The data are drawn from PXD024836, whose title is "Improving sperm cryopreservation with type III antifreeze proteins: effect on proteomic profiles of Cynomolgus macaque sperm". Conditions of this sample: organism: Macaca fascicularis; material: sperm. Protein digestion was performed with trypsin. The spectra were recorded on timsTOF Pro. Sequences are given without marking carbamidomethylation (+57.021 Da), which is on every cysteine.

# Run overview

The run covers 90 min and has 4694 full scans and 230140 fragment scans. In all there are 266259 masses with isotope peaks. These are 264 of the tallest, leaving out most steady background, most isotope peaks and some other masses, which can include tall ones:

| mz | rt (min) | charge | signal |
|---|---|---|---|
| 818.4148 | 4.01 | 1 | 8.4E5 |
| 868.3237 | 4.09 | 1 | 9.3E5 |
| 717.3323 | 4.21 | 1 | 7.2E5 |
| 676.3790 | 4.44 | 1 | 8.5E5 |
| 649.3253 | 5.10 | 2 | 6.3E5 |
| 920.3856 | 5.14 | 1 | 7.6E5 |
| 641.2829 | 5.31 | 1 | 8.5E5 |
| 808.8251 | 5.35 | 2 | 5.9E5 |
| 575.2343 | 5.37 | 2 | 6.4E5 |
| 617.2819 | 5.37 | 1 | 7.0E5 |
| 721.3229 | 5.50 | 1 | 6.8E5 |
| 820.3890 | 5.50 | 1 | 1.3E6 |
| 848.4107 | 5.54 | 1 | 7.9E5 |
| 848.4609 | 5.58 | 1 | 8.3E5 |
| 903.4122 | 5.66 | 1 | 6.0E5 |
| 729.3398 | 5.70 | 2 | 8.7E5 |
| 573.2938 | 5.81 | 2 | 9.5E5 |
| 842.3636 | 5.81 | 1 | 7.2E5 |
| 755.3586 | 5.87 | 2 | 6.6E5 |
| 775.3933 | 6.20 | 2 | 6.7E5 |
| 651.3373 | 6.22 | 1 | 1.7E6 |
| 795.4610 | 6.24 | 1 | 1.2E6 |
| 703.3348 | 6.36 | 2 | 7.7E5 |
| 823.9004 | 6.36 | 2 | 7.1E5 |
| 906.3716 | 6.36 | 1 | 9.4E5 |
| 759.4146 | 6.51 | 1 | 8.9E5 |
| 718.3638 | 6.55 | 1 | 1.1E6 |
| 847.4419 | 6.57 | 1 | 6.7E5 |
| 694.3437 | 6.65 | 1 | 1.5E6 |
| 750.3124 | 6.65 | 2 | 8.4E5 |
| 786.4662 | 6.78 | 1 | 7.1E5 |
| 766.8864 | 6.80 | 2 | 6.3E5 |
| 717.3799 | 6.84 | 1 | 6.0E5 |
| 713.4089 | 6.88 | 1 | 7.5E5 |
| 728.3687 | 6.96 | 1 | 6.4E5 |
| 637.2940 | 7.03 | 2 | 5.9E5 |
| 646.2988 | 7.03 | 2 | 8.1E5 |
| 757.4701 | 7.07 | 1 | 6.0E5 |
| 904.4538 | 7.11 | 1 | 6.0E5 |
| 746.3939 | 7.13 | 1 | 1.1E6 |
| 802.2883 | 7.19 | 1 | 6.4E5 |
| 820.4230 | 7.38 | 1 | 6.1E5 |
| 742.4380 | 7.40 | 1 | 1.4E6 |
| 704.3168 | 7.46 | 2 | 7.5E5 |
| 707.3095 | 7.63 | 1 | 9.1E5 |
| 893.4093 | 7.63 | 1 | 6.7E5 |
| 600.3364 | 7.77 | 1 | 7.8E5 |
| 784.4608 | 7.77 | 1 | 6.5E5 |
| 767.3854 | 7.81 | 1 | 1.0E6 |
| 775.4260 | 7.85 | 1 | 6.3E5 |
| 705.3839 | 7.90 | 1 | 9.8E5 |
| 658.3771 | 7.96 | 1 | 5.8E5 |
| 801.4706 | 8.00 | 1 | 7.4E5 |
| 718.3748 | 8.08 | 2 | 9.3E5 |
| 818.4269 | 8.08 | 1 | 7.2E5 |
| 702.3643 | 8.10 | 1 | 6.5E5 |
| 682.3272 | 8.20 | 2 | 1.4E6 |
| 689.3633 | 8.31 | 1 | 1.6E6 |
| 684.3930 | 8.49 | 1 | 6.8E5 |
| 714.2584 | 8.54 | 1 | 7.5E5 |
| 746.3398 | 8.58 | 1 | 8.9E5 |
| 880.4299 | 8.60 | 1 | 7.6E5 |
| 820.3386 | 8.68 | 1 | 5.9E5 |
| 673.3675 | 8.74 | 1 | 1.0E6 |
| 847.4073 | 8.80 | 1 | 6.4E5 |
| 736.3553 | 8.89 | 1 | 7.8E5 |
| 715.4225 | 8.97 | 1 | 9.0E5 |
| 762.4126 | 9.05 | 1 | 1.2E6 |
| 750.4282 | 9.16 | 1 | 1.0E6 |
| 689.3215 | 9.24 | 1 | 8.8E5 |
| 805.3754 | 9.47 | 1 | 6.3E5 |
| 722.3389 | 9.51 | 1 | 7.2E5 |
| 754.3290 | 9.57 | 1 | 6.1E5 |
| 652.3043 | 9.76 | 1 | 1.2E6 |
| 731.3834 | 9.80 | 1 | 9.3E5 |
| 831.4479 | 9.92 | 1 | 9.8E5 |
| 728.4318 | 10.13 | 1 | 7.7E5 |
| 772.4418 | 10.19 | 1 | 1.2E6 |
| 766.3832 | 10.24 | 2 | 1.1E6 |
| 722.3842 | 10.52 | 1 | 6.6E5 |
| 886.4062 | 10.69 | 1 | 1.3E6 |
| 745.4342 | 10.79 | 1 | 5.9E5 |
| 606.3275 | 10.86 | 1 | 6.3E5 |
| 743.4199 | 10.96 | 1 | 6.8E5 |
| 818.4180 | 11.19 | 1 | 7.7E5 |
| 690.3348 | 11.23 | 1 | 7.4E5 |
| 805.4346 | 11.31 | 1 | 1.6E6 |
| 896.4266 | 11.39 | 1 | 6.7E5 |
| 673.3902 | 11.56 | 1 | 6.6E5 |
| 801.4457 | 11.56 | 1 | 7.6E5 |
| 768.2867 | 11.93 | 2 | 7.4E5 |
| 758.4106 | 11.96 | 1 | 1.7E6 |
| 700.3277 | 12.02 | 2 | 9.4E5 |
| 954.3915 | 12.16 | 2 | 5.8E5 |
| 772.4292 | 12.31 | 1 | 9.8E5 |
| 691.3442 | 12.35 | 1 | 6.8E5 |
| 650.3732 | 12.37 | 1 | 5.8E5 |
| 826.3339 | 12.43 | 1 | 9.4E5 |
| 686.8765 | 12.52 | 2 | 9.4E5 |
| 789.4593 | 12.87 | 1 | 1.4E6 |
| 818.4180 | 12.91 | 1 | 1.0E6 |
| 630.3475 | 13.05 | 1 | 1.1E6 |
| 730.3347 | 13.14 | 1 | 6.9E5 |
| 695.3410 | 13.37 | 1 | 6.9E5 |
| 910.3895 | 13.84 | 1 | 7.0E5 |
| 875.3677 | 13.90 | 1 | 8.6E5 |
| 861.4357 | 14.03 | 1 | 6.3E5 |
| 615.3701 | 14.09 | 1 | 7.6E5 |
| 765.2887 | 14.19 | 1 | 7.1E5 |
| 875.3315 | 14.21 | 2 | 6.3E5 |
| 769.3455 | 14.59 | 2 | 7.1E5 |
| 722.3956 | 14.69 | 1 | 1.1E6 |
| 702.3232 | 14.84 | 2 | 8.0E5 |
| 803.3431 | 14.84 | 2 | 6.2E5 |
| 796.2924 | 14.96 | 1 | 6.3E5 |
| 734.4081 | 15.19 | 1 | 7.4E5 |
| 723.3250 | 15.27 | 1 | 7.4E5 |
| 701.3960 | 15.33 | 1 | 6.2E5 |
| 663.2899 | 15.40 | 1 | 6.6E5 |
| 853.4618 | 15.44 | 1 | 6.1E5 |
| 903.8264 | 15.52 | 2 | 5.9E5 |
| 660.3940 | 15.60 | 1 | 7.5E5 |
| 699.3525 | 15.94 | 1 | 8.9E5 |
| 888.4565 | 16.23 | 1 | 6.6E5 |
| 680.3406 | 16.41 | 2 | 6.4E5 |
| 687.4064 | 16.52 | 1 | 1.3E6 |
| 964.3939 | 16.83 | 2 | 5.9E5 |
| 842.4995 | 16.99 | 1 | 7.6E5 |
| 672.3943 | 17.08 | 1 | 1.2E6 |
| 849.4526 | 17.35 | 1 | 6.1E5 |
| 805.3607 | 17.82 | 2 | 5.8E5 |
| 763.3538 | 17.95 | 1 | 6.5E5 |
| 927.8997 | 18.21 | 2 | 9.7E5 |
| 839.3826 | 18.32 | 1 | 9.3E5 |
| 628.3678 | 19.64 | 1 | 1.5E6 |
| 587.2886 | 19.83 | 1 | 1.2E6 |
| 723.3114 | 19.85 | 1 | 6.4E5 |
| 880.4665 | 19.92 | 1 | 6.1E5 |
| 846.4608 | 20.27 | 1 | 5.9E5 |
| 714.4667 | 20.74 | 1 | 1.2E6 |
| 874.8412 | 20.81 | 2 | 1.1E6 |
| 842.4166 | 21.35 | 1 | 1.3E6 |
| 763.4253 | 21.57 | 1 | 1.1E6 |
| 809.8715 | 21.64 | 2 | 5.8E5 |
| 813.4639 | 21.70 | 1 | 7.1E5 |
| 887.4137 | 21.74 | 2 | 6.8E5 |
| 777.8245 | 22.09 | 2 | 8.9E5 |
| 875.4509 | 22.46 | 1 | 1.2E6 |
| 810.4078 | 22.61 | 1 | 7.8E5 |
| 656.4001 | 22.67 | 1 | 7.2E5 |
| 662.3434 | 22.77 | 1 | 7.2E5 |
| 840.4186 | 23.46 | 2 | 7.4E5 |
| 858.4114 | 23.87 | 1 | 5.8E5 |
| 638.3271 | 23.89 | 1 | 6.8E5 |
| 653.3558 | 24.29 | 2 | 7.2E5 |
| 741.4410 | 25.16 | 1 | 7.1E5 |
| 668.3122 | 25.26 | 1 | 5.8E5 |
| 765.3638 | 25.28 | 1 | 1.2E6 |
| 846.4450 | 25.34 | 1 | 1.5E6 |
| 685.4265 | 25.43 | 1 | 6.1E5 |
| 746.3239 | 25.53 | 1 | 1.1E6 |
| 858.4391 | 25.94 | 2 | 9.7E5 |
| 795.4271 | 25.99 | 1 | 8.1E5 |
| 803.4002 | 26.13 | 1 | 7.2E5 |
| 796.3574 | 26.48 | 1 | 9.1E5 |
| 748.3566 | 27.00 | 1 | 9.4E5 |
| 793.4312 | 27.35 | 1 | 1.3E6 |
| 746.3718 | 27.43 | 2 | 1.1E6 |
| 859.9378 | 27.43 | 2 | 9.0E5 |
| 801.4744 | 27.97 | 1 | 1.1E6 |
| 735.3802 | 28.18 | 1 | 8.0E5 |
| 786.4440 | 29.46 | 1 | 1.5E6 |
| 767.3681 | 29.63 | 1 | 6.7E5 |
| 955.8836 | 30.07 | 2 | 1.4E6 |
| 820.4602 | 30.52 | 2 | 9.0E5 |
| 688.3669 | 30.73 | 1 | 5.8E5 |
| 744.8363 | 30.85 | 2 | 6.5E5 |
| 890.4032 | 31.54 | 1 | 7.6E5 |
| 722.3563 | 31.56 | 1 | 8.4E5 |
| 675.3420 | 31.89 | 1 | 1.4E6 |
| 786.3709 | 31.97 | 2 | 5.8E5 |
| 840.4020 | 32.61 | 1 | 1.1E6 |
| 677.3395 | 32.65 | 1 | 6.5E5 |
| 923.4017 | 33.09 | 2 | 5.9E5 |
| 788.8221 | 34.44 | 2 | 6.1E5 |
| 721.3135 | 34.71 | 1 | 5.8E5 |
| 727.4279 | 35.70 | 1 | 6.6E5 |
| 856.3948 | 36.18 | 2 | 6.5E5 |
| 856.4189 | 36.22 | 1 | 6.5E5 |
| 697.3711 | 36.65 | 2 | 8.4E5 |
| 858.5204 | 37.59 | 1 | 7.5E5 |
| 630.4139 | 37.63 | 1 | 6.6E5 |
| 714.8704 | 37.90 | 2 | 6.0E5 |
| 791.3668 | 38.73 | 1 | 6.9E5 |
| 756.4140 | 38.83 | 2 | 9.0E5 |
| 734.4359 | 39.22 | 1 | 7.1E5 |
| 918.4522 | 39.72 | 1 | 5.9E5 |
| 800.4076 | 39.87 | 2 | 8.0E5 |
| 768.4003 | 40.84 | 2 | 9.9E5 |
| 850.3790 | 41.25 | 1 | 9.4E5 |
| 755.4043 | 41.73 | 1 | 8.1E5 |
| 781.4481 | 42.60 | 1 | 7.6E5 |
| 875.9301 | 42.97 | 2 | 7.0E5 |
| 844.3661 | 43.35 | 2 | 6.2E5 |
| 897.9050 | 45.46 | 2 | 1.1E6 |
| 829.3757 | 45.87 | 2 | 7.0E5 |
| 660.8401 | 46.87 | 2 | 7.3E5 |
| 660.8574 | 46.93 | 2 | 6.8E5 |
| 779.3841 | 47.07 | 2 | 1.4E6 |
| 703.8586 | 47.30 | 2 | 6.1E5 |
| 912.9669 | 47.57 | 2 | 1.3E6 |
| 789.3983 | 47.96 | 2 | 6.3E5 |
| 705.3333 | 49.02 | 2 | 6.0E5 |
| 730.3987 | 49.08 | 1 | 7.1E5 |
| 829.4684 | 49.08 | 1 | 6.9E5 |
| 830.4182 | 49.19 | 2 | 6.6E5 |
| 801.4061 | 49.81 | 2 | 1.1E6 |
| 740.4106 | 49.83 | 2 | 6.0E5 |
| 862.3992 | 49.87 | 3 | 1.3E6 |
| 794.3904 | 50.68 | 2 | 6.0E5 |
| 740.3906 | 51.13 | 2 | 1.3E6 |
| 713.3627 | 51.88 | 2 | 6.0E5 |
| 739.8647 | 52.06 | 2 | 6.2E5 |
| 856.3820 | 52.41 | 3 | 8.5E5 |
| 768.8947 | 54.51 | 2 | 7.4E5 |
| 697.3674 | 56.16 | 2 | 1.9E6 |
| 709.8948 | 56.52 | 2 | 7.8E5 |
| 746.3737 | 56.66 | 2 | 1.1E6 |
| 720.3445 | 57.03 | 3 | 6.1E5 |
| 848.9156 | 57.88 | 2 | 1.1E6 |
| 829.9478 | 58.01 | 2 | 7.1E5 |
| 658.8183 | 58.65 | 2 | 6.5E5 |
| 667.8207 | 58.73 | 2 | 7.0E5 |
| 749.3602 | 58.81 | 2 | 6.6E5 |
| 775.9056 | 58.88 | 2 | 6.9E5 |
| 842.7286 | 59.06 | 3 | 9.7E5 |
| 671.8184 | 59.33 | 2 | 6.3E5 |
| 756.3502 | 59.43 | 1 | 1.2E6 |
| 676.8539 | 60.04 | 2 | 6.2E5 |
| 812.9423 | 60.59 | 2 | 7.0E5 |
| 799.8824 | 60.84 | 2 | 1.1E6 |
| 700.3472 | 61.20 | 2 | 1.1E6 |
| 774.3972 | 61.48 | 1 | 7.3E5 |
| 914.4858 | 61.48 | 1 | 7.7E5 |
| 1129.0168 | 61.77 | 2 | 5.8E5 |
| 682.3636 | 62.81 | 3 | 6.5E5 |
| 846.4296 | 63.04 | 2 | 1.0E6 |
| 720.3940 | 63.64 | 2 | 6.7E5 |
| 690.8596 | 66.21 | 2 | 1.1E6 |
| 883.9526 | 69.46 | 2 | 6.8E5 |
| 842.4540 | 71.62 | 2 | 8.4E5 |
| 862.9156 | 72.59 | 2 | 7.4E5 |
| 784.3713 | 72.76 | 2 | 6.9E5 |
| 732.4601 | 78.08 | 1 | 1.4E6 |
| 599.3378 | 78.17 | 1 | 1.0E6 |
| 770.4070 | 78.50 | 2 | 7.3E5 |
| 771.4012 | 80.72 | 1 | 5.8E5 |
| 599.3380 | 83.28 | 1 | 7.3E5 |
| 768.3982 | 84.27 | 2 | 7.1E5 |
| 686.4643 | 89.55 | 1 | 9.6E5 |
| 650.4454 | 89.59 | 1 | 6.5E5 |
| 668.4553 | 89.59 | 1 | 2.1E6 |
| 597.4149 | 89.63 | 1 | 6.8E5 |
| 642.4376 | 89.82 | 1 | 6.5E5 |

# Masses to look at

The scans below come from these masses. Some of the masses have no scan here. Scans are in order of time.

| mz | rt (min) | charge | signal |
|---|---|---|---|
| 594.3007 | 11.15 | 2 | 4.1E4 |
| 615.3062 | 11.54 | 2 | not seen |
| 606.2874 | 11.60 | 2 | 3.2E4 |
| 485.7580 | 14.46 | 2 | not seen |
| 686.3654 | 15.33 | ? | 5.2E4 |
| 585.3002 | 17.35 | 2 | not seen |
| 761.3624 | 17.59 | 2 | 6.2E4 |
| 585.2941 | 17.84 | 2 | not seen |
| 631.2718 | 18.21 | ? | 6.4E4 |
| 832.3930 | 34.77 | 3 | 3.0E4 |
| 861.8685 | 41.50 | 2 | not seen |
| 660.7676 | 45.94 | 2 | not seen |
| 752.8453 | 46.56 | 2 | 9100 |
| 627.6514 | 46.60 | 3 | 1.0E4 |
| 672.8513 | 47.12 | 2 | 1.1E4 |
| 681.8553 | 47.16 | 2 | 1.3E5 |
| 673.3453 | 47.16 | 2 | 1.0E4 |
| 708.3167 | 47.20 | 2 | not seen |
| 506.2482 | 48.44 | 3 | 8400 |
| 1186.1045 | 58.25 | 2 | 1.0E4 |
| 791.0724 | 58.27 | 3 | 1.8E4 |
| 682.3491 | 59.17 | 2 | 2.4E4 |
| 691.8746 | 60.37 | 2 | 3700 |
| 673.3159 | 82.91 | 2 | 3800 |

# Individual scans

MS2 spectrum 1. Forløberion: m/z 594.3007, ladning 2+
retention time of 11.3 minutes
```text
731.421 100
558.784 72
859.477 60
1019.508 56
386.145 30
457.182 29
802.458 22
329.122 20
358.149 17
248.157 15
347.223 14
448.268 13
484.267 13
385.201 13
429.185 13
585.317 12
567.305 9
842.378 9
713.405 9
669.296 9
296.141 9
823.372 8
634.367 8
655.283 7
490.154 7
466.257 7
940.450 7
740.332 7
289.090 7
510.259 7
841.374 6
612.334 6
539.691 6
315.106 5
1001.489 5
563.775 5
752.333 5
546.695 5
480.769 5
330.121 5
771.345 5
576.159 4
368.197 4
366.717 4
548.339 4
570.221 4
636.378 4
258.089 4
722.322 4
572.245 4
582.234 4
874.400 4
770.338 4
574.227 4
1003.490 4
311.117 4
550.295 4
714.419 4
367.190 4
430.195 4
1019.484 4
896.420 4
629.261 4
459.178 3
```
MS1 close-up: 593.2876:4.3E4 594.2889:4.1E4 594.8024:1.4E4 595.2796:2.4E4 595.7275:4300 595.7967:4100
Interpreted peaks:
mz,ion
731.421,y7
558.784,y11^2+
859.477,y9
1019.508,y10
386.145,b4
457.182,b5
802.458,y8
329.122,b3
358.149,a4
248.157,y2
347.223,y3
448.268,y4
484.267,int PSVTV
385.201,int PSVT
429.185,a5
585.317,int PSVTVT
713.405,y7-H2O
823.372,b9-H2O
634.367,y6
940.450,b10
740.332,b8
510.259,y10^2+
841.374,b9
315.106,int PCG
1001.489,y10-H2O
258.089,int PC
722.322,b8-H2O
311.117,b3-H2O
Candidate: APCGAPSVTVTK
Match probability: 0.99

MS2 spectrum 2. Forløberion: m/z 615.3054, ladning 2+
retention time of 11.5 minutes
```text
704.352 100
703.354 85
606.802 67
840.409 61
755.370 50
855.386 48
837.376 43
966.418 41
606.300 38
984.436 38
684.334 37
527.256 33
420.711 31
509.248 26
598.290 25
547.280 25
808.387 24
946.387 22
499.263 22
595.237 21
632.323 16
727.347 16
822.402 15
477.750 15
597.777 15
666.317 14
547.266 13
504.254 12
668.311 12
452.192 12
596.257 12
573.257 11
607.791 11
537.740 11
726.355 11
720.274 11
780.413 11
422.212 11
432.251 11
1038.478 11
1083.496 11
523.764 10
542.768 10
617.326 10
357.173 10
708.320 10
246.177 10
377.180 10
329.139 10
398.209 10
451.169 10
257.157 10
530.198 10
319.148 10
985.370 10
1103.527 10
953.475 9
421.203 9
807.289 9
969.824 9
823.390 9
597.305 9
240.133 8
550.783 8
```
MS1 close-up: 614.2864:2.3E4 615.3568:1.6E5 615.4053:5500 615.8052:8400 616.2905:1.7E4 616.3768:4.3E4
Interpreted peaks:
mz,ion
703.354,y6
606.802,prec-NH3^2+
840.409,y7
855.386,b7
837.376,b7-H2O
966.418,b8-H2O
606.300,prec-H2O^2+
984.436,b8
527.256,b4
420.711,y7^2+
509.248,b4-H2O
598.290,b5
499.263,a4
632.323,y5
822.402,y7-H2O
504.254,y4
726.355,b6
1083.496,b9
246.177,y2
329.139,int AQE
953.475,y8
823.390,y7-NH3
550.783,y9^2+
Candidate: EFLHAQEEVK
Match probability: 0.99

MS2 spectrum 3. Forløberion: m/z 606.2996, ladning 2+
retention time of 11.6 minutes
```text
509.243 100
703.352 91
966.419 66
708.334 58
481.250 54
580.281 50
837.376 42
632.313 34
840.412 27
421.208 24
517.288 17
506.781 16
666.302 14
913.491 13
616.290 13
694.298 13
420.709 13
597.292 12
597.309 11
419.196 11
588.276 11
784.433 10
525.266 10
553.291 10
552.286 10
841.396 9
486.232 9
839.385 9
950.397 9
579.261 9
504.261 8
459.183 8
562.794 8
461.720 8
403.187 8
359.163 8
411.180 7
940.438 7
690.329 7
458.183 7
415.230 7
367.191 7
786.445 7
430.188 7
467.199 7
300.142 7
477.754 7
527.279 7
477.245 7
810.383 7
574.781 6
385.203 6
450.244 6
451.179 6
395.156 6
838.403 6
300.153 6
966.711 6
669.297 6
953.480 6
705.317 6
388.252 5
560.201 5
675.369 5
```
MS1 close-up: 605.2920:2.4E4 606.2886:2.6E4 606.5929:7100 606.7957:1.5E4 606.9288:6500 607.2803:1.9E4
Compared with scan 2, this peptide measures about 18.01 Da lighter. Shared peaks include scan 2's y4, y5, y6, y7, y7^2+ and y8. Moved by the same mass: scan 2's b4 to 509.243, b5 to 580.281, b6 to 708.334, b7 to 837.376, b8 to 966.419.
Interpreted peaks:
mz,ion
509.243,b4
703.352,y6
966.419,b8
708.334,b6
481.250,a4
580.281,b5
837.376,b7
632.313,y5
840.412,y7
420.709,y7^2+
597.292,prec-H2O^2+
419.196,b7^2+
552.286,a5
504.261,y4
690.329,b6-H2O
458.183,int AQEE
477.245,y8^2+
953.480,y8
Candidate: [-18.0106]-EFLHAQEEVK
Match probability: 0.70

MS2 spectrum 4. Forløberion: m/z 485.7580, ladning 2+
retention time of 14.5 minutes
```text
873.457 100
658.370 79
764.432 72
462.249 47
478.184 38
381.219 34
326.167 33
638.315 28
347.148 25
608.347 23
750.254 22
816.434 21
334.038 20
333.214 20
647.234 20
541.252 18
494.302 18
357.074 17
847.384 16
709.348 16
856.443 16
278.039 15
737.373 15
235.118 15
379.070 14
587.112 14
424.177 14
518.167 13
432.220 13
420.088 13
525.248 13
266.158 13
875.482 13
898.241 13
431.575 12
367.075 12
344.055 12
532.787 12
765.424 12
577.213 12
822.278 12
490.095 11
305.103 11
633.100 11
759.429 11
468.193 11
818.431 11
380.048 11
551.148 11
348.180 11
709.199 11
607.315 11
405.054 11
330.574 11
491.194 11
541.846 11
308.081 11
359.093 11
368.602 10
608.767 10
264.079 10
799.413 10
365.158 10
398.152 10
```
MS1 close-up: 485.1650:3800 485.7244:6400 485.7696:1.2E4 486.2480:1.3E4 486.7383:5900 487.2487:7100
Interpreted peaks:
mz,ion
873.457,y9
658.370,y6
462.249,y4
326.167,int PVE
638.315,b7
816.434,y8
333.214,y3
856.443,y9-NH3
737.373,b8
759.429,y7
799.413,y8-NH3
Candidate: PGGTPVEVSK
Match probability: 0.99

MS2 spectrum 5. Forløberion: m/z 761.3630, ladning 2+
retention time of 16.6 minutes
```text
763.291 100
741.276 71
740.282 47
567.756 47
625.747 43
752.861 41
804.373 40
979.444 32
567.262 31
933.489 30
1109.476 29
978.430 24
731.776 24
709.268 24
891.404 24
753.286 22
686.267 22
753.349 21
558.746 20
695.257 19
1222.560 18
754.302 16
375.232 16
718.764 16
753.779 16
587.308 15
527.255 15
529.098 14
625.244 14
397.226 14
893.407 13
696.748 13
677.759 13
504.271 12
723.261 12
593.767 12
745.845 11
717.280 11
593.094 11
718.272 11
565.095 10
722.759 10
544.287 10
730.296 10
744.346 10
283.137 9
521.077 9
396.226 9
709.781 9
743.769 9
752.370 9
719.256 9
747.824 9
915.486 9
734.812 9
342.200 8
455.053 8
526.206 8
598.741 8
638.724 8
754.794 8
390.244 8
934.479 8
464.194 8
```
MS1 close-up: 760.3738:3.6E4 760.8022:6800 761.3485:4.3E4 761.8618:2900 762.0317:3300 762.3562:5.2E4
Interpreted peaks:
mz,ion
804.373,y7
1109.476,y10
978.430,y9
891.404,y8
1222.560,y11
375.232,y3
527.255,b4-NH3
504.271,y4
544.287,b4
283.137,b2-NH3
396.226,b3-NH3
Candidate: QK[+43.0058]LMSSGNEESLR
Match probability: 0.65
Other contenders: [+43.0058]-QKLMSSGNEESLR (confidence 0.20)
The doubt is over which residue is modified.

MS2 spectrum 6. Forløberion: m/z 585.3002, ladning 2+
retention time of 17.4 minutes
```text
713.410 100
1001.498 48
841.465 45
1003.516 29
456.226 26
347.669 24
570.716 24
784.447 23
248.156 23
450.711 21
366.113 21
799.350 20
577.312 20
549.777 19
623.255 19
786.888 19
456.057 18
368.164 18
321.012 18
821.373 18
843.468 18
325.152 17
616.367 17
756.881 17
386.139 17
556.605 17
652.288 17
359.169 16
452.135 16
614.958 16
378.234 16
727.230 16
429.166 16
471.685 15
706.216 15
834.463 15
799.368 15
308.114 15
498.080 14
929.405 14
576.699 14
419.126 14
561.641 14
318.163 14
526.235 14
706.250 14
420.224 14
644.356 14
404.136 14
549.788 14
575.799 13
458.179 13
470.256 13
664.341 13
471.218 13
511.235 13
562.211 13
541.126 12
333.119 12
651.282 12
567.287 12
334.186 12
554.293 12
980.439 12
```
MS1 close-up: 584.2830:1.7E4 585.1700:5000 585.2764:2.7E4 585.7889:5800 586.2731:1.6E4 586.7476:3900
Interpreted peaks:
mz,ion
713.410,y7
1001.498,y10
841.465,y9
784.447,y8
248.156,y2
549.777,y11^2+
623.255,b7-H2O
616.367,y6
386.139,b4
Candidate: APCGAPSVT[-18.0106]VTK
Match probability: 0.45
Other contenders: APCGAPS[-18.0106]VTVTK (confidence 0.30); APCGAPSVTVT[-18.0106]K (confidence 0.10)
The doubt is over which residue is modified.

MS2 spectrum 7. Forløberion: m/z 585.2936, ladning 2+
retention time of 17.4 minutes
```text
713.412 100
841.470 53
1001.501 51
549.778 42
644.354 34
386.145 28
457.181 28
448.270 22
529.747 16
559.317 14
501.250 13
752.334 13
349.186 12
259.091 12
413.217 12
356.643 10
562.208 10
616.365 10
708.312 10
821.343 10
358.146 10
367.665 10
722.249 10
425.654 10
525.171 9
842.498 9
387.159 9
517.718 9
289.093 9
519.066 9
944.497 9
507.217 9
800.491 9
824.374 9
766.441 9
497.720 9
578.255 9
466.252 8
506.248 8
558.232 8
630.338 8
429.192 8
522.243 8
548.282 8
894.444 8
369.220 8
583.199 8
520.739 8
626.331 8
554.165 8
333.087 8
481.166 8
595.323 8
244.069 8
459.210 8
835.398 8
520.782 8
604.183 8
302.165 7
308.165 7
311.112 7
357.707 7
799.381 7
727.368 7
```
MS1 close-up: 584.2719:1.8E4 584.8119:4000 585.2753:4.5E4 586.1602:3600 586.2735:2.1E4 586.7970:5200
Against scan 1, the neutral mass is about 18.01 Da lighter. The peaks in common include scan 1's b4, b5 and y4. Shifted by that mass, divided by the ion's charge: that scan's y6 to 616.365, y7 to 713.412, y9 to 841.470, y10 to 1001.501, y10^2+ to 501.250.
Interpreted peaks:
mz,ion
713.412,y7
841.470,y9
1001.501,y10
549.778,y11^2+
386.145,b4
457.181,b5
448.270,y4
501.250,y10^2+
616.365,y6
289.093,int CGA
766.441,y8-H2O
302.165,int TVT
311.112,b3-H2O
Candidate: APCGAPS[-18.0106]VTVTK
Match probability: 0.80

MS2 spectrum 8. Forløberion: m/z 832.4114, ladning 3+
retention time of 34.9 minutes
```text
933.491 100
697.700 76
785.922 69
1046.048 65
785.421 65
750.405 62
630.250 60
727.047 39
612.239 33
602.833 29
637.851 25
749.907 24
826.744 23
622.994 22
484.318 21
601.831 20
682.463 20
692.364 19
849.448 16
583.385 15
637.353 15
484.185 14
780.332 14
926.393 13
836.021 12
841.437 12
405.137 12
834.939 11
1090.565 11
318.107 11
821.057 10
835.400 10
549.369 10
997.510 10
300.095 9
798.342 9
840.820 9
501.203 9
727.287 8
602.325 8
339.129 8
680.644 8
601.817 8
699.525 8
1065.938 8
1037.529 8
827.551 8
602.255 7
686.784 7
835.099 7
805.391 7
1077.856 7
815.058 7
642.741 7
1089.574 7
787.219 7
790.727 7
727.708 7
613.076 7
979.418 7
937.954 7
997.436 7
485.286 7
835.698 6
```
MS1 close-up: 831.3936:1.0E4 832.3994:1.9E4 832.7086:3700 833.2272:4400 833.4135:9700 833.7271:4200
Interpreted peaks:
mz,ion
933.491,y18^2+
785.922,y15^2+ isotope
1046.048,y20^2+
785.421,y15^2+
630.250,b6
612.239,b6-H2O
749.907,y14^2+
826.744,prec-NH3^3+
484.318,y4
601.831,y11^2+
682.463,y6
692.364,y13-H2O^2+
849.448,y16^2+
583.385,y5
637.353,y12^2+
484.185,b5-H2O
780.332,b8-H2O
926.393,b9
405.137,b4
318.107,b3
997.510,y19^2+
300.095,b3-H2O
798.342,b8
727.287,b7
1037.529,y20-NH3^2+
602.255,a6
1089.574,y21^2+
979.418,b10-H2O
997.436,b10
Candidate: EGMSPQPAQAPQAPGDNHVVPVLR
Match probability: 0.90

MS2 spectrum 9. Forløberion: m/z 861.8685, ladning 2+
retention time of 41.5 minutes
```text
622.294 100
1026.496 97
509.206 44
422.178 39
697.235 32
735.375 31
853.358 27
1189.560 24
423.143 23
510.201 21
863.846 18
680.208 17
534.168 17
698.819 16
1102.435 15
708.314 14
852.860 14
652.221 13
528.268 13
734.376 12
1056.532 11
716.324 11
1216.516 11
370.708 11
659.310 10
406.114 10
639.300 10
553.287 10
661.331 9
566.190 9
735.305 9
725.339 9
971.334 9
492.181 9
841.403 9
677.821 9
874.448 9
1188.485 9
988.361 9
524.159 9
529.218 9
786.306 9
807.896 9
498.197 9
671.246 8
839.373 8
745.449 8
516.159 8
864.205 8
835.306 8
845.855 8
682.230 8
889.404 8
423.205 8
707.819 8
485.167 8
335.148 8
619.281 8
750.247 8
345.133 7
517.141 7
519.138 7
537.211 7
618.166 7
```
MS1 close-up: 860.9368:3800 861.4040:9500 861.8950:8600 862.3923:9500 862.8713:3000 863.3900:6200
Interpreted peaks:
mz,ion
622.294,y5
1026.496,y8
509.206,y4
422.178,y3
697.235,b5
735.375,y6
853.358,prec-NH3^2+
1189.560,y9
680.208,b5-NH3
534.168,b4
852.860,prec-H2O^2+
716.324,y11^2+
659.310,y10^2+
406.114,b3
971.334,b7-NH3
492.181,y4-NH3
988.361,b7
516.159,b4-H2O
707.819,y11-NH3^2+
335.148,y2
517.141,b4-NH3
537.211,int MNQY
Candidate: CMNQYYQILSSCR
Match probability: 0.99

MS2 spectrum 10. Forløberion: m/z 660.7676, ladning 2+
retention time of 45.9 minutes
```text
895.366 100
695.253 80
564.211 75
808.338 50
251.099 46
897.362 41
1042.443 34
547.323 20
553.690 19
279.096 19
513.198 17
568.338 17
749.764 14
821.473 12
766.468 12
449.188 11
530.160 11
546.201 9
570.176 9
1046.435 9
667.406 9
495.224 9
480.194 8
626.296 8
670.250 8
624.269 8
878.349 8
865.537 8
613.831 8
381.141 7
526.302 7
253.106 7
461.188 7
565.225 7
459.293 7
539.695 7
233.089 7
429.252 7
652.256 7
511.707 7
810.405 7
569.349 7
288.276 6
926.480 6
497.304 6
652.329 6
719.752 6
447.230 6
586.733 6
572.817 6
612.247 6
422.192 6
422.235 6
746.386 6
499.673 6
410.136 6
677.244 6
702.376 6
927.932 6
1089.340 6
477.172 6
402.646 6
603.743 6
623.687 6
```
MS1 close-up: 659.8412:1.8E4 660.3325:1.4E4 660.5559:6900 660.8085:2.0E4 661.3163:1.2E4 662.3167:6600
Interpreted peaks:
mz,ion
895.366,y7
695.253,y5
564.211,y4
808.338,y6
251.099,a2
1042.443,y8
279.096,b2
513.198,b4
449.188,y3
546.201,y4-H2O
878.349,y7-NH3
652.256,prec-NH3^2+
677.244,y5-H2O
Candidate: DYFSLMDCNR
Match probability: 0.99

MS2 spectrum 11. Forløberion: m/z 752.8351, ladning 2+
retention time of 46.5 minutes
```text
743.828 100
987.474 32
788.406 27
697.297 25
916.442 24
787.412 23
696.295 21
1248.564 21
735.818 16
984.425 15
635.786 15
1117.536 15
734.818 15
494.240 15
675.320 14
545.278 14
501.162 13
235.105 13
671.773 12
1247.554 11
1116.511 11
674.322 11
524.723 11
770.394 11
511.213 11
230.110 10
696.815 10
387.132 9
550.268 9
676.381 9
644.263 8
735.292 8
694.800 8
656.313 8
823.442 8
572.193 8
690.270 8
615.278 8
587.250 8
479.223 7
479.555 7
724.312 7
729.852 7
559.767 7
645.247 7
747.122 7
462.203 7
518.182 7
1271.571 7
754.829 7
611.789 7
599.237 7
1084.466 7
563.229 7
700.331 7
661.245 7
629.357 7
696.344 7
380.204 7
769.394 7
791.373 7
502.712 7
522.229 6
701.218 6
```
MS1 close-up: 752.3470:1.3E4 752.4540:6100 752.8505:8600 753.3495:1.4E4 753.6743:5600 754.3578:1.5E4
Interpreted peaks:
mz,ion
743.828,prec-H2O^2+
987.474,y8
916.442,y7
787.412,y6
494.240,y8^2+
545.278,y4
501.162,b4-NH3
1247.554,y10
1116.511,y9
674.322,y5
230.110,a2
656.313,y5-H2O
572.193,b5-NH3
615.278,y10-H2O^2+
518.182,b4
769.394,y6-H2O
Candidate: QEMEAELENFHK
Match probability: 0.99

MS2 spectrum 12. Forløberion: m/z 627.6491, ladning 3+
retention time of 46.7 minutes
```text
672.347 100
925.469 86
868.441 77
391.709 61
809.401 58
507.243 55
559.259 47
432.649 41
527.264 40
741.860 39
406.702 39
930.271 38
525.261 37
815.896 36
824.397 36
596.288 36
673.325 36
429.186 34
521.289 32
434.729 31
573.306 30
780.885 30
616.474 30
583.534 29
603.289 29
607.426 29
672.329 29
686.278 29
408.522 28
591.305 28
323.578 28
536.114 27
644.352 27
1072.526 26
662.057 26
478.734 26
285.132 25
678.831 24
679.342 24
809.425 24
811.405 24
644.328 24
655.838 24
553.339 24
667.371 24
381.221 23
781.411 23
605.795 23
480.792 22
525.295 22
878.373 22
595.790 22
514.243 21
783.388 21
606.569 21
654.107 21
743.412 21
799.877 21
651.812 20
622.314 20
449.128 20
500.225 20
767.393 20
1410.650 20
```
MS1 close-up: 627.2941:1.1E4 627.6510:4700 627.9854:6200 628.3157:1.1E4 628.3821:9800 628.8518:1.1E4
Interpreted peaks:
mz,ion
672.347,b5
925.469,y9
868.441,y8
809.401,b6
507.243,b8^2+
559.259,b4
741.860,y13^2+
525.261,y5
815.896,b14-NH3^2+
824.397,b14^2+
596.288,y11-H2O^2+
434.729,y8^2+
780.885,b13^2+
672.329,y6
644.352,a5
1072.526,y10
478.734,b7^2+
678.831,b11^2+
381.221,b3-H2O
Candidate: RLECIHFGPVFFGSSK
Match probability: 0.99

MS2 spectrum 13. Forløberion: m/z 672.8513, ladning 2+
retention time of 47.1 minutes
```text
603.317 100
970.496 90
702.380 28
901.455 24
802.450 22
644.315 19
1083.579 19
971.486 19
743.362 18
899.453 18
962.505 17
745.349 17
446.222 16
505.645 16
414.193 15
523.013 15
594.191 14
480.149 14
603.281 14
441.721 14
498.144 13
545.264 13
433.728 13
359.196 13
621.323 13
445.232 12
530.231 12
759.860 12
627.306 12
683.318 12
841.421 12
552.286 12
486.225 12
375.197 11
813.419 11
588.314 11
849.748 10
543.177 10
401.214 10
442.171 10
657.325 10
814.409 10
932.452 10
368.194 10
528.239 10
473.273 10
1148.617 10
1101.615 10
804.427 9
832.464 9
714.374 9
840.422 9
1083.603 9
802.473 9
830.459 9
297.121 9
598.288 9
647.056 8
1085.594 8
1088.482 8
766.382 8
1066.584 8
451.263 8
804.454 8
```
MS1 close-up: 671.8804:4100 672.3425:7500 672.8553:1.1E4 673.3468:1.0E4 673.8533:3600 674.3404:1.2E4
Interpreted peaks:
mz,ion
603.317,y5
970.496,y9
702.380,y6
1083.579,b10
899.453,y8
441.721,y8-NH3^2+
359.196,y3
375.197,b3
813.419,y7-NH3
401.214,int FLAS[-18.0106]
1083.603,y10
830.459,y7
1066.584,y10-NH3
Candidate: NFLAS[-18.0106]QVPFPSR
Match probability: 0.90

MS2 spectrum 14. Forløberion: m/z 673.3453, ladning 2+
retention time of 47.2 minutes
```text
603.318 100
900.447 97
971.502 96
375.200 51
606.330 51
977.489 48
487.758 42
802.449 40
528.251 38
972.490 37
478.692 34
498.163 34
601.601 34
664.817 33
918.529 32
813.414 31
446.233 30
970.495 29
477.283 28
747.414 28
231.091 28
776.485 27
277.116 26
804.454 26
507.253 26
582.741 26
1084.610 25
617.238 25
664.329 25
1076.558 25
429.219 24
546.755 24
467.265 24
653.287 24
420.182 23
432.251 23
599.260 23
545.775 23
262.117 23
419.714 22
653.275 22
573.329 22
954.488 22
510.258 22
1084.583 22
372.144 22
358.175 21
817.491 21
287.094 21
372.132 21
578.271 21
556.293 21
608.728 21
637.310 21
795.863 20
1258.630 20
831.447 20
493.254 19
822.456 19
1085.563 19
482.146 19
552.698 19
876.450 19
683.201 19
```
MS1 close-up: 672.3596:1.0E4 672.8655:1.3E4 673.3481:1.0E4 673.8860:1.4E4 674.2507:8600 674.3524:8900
Interpreted peaks:
mz,ion
603.318,y5
900.447,y8
971.502,y9
375.200,b3
664.817,prec-NH3^2+
813.414,y7
446.233,b4
664.329,prec-H2O^2+
429.219,b4-NH3
262.117,b2
1084.583,y10
358.175,b3-NH3
Candidate: NFLASQ[-17.0265]VPFPSR
Match probability: 0.40

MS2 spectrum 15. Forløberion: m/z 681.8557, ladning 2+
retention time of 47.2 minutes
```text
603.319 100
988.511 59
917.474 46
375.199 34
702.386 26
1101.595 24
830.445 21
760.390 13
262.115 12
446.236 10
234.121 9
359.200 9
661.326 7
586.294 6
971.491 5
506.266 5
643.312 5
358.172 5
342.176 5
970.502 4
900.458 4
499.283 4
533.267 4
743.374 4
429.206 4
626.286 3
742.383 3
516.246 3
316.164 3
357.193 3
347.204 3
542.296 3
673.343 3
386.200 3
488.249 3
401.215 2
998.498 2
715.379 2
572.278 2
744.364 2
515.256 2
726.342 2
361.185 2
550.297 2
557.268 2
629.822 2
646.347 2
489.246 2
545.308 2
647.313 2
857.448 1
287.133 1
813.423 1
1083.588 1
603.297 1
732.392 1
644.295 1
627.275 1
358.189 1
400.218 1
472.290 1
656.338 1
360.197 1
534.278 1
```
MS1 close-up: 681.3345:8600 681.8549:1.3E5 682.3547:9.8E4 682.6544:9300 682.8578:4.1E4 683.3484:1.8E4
Compared with scan 13, the neutral mass is about 18.01 Da heavier. Shared peaks include that scan's b3, y3, y5, y6 and y7. Shifted by that mass: scan 13's y8 to 917.474, y9 to 988.511, y10 to 1101.595.
Interpreted peaks:
mz,ion
603.319,y5
988.511,y9
917.474,y8
375.199,b3
702.386,y6
1101.595,y10
830.445,y7
760.390,b7
262.115,b2
446.236,b4
234.121,a2
359.200,y3
661.326,b6
586.294,y5-NH3
971.491,y9-NH3
506.266,y4
643.312,b6-H2O
358.172,b3-NH3
342.176,y3-NH3
970.502,y9-H2O
900.458,y8-NH3
533.267,b5
429.206,b4-NH3
742.383,b7-H2O
516.246,b5-NH3
357.193,b3-H2O
347.204,a3
542.296,y10-H2O^2+
673.343,prec-NH3^2+
386.200,int ASQV
515.256,b5-H2O
489.246,y4-NH3
857.448,b8
287.133,int ASQ
813.423,y7-NH3
1083.588,y10-H2O
732.392,a7
644.295,b6-NH3
400.218,int LASQ
Candidate: NFLASQVPFPSR
Match probability: 0.99

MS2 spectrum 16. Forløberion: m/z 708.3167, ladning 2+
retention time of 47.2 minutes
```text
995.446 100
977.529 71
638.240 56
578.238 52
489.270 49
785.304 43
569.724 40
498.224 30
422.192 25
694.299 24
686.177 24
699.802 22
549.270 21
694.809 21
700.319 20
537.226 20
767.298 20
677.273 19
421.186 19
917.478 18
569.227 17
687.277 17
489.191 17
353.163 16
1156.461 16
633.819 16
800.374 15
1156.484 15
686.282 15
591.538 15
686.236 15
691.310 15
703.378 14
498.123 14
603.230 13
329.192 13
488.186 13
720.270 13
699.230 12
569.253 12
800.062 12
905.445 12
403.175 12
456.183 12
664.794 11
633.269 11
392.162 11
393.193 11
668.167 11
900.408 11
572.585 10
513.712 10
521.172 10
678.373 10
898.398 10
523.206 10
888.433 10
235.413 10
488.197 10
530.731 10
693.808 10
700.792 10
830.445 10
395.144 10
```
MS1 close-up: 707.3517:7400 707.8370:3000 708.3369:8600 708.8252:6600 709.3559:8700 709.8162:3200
Interpreted peaks:
mz,ion
995.446,y8
638.240,y5
578.238,y9^2+
785.304,y6
569.724,y9-NH3^2+
498.224,y8^2+
699.802,prec-NH3^2+
767.298,y6-H2O
421.186,b3
569.227,y9-H2O^2+
403.175,b3-H2O
393.193,a3
898.398,y7
523.206,y4
Candidate: FLCPLFDESCK
Match probability: 0.99

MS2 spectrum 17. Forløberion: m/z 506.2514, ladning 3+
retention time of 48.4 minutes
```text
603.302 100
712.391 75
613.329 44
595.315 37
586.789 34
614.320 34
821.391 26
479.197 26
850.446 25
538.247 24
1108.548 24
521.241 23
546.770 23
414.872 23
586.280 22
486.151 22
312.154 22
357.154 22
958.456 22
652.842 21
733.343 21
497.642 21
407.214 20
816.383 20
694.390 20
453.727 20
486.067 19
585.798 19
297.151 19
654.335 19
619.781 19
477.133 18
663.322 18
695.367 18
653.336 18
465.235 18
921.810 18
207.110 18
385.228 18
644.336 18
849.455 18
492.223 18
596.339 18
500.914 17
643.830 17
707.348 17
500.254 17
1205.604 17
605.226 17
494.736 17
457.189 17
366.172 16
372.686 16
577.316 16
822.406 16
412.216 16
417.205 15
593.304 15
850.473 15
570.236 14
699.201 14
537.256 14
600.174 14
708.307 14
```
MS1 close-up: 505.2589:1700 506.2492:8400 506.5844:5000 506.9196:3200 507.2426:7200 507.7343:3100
Interpreted peaks:
mz,ion
603.302,y10^2+
712.391,y6
613.329,y5
595.315,y5-H2O
1108.548,y9
312.154,b3
652.842,y11^2+
694.390,y6-H2O
695.367,y6-NH3
644.336,y11-NH3^2+
849.455,y7
643.830,y11-H2O^2+
500.254,y4
1205.604,y10
366.172,int IDH
Candidate: PDVPQMHVIDHTK
Match probability: 0.99

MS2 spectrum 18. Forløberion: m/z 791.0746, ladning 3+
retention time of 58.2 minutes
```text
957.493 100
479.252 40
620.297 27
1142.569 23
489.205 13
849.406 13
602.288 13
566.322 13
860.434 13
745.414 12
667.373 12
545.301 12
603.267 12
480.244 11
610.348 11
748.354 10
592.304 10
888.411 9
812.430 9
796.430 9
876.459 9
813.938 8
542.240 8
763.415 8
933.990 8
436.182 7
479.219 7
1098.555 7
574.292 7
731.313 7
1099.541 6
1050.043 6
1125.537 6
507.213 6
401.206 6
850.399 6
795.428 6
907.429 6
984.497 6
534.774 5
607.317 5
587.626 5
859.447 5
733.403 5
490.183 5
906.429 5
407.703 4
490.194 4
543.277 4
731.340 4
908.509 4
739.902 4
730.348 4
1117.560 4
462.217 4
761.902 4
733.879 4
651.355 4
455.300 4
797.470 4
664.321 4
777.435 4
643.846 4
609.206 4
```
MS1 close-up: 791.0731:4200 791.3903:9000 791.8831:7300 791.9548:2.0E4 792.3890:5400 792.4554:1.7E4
Interpreted peaks:
mz,ion
957.493,y8
479.252,y8^2+
620.297,b6
1142.569,y10
489.205,b5-H2O
849.406,b8
602.288,b6-H2O
860.434,y7
745.414,y6
545.301,y4
603.267,b6-NH3
748.354,b7
592.304,a6
888.411,b9-H2O
812.430,y15^2+
876.459,y16^2+
542.240,int PDSLE
436.182,b4
479.219,a5
1098.555,b11-H2O
1099.541,b11-NH3
1050.043,y19^2+
1125.537,y10-NH3
507.213,b5
534.774,y9-NH3^2+
733.403,y13^2+
906.429,b9
490.194,b5-NH3
543.277,y9^2+
731.340,b7-NH3
730.348,b7-H2O
761.902,y14^2+
Candidate: GNTYALQTGPLLGQPDSLELQR
Match probability: 0.99

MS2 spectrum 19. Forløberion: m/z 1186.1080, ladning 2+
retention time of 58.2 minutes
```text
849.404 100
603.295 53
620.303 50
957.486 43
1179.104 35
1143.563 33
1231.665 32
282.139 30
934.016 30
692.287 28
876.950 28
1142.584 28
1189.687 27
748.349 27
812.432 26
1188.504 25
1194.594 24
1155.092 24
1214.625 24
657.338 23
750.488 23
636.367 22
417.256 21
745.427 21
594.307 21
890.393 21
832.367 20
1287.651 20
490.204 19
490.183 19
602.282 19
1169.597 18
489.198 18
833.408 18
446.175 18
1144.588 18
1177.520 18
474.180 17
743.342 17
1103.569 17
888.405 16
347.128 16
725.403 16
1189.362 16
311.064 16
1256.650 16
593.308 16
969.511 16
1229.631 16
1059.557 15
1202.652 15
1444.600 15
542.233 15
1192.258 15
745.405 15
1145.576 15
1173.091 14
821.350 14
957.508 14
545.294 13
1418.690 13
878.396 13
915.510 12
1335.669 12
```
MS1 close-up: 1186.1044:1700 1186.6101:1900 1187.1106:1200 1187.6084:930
Same neutral mass as scan 18, in a different charge state and at about the same time. The peaks in common include that scan's b6, b7, b8, y4, y6, y8, y10 and y15^2+.
Interpreted peaks:
mz,ion
849.404,b8
620.303,b6
1142.584,y10
748.349,b7
812.432,y15^2+
745.427,y6
832.367,b8-NH3
490.183,b5-NH3
602.282,b6-H2O
489.198,b5-H2O
888.405,b9-H2O
1229.631,b12
957.508,y8
545.294,y4
Candidate: GNTYALQTGPLLGQPDSLELQR
Match probability: 0.90

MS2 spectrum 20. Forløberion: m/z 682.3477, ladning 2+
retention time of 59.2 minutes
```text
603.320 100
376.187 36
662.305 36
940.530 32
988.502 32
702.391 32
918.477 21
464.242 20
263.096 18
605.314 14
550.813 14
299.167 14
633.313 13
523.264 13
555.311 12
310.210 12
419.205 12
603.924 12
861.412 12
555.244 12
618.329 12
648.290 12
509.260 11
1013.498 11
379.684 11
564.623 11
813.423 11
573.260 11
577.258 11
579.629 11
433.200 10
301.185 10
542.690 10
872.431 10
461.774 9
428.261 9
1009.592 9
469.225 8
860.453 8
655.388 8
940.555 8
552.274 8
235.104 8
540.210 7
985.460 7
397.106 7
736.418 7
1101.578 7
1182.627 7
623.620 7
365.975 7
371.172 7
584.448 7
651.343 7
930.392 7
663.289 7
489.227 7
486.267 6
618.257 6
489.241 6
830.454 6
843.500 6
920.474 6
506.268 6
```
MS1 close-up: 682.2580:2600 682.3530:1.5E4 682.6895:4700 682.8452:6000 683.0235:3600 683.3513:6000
Against scan 15, the neutral mass is about 0.98 Da heavier. Recurring here: scan 15's y4, y5, y6, y7, y9 and y10. Moved by the same mass: that scan's b2 to 263.096, b3 to 376.187, b6 to 662.305.
Interpreted peaks:
mz,ion
603.320,y5
376.187,b3
662.305,b6
988.502,y9
702.391,y6
263.096,b2
813.423,y7-NH3
235.104,a2
1101.578,y10
489.241,y4-NH3
830.454,y7
506.268,y4
Candidate: N[+0.9840]FLASQVPFPSR
Match probability: 0.80

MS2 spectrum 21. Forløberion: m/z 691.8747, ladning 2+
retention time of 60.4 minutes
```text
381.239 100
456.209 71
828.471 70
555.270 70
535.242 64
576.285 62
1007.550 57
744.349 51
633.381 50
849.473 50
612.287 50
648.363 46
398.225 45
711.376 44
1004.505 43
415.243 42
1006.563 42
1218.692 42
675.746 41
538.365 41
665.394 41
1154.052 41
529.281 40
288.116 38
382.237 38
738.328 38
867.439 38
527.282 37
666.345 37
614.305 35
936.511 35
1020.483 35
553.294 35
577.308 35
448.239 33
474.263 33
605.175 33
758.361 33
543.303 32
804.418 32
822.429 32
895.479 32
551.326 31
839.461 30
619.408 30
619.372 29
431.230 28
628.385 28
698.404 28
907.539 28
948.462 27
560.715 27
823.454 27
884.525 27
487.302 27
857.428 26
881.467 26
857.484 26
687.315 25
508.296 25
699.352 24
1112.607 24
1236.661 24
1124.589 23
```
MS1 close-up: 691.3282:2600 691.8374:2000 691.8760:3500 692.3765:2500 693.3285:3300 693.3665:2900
Interpreted peaks:
mz,ion
456.209,b5
828.471,y8
555.270,b6
612.287,b7
1218.692,b13-H2O
288.116,b3
448.239,y4
543.303,y5-H2O
804.418,b9-H2O
822.429,b9
1236.661,b13
Candidate: TEGPAVGPLISTLQ
Match probability: 0.99

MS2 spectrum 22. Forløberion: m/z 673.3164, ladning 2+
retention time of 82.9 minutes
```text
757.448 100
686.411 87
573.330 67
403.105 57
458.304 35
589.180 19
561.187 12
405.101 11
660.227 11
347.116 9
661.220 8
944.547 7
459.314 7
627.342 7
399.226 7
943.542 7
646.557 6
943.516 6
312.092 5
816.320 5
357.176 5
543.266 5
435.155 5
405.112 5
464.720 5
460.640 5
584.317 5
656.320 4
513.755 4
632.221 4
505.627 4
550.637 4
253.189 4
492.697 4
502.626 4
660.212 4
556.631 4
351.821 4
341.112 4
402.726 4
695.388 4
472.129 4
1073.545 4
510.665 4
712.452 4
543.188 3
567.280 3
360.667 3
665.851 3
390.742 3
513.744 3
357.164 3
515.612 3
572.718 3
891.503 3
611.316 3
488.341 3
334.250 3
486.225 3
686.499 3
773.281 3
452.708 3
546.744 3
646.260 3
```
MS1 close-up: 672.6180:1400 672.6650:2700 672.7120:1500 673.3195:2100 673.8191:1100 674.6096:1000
Interpreted peaks: no assignments
Candidate: no reliable match

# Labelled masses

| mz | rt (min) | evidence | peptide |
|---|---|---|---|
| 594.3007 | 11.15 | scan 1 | APCGAPSVTVTK |
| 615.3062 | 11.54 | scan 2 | EFLHAQEEVK |
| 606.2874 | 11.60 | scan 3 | [-18.0106]-EFLHAQEEVK (uncertain) |
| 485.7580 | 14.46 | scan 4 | PGGTPVEVSK |
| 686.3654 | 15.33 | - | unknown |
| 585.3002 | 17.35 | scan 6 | APCGAPSVT[-18.0106]VTK (site uncertain) |
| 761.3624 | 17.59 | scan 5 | QK[+43.0058]LMSSGNEESLR (site uncertain) |
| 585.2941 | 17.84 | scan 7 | APCGAPS[-18.0106]VTVTK (uncertain) |
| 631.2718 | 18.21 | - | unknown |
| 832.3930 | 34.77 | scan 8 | EGMSPQPAQAPQAPGDNHVVPVLR |
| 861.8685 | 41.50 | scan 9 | CMNQYYQILSSCR |
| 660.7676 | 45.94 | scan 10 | DYFSLMDCNR |
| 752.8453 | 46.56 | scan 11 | QEMEAELENFHK |
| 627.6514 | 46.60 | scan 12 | RLECIHFGPVFFGSSK |
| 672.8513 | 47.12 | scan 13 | NFLAS[-18.0106]QVPFPSR |
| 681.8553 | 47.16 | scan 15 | NFLASQVPFPSR |
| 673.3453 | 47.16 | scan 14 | NFLASQ[-17.0265]VPFPSR (only a guess) |
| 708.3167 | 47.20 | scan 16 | FLCPLFDESCK |
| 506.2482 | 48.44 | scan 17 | PDVPQMHVIDHTK |
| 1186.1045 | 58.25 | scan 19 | GNTYALQTGPLLGQPDSLELQR |
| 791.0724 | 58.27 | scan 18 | GNTYALQTGPLLGQPDSLELQR |
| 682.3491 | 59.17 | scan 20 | N[+0.9840]FLASQVPFPSR (uncertain) |
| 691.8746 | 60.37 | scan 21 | TEGPAVGPLISTLQ |
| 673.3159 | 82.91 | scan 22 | unknown |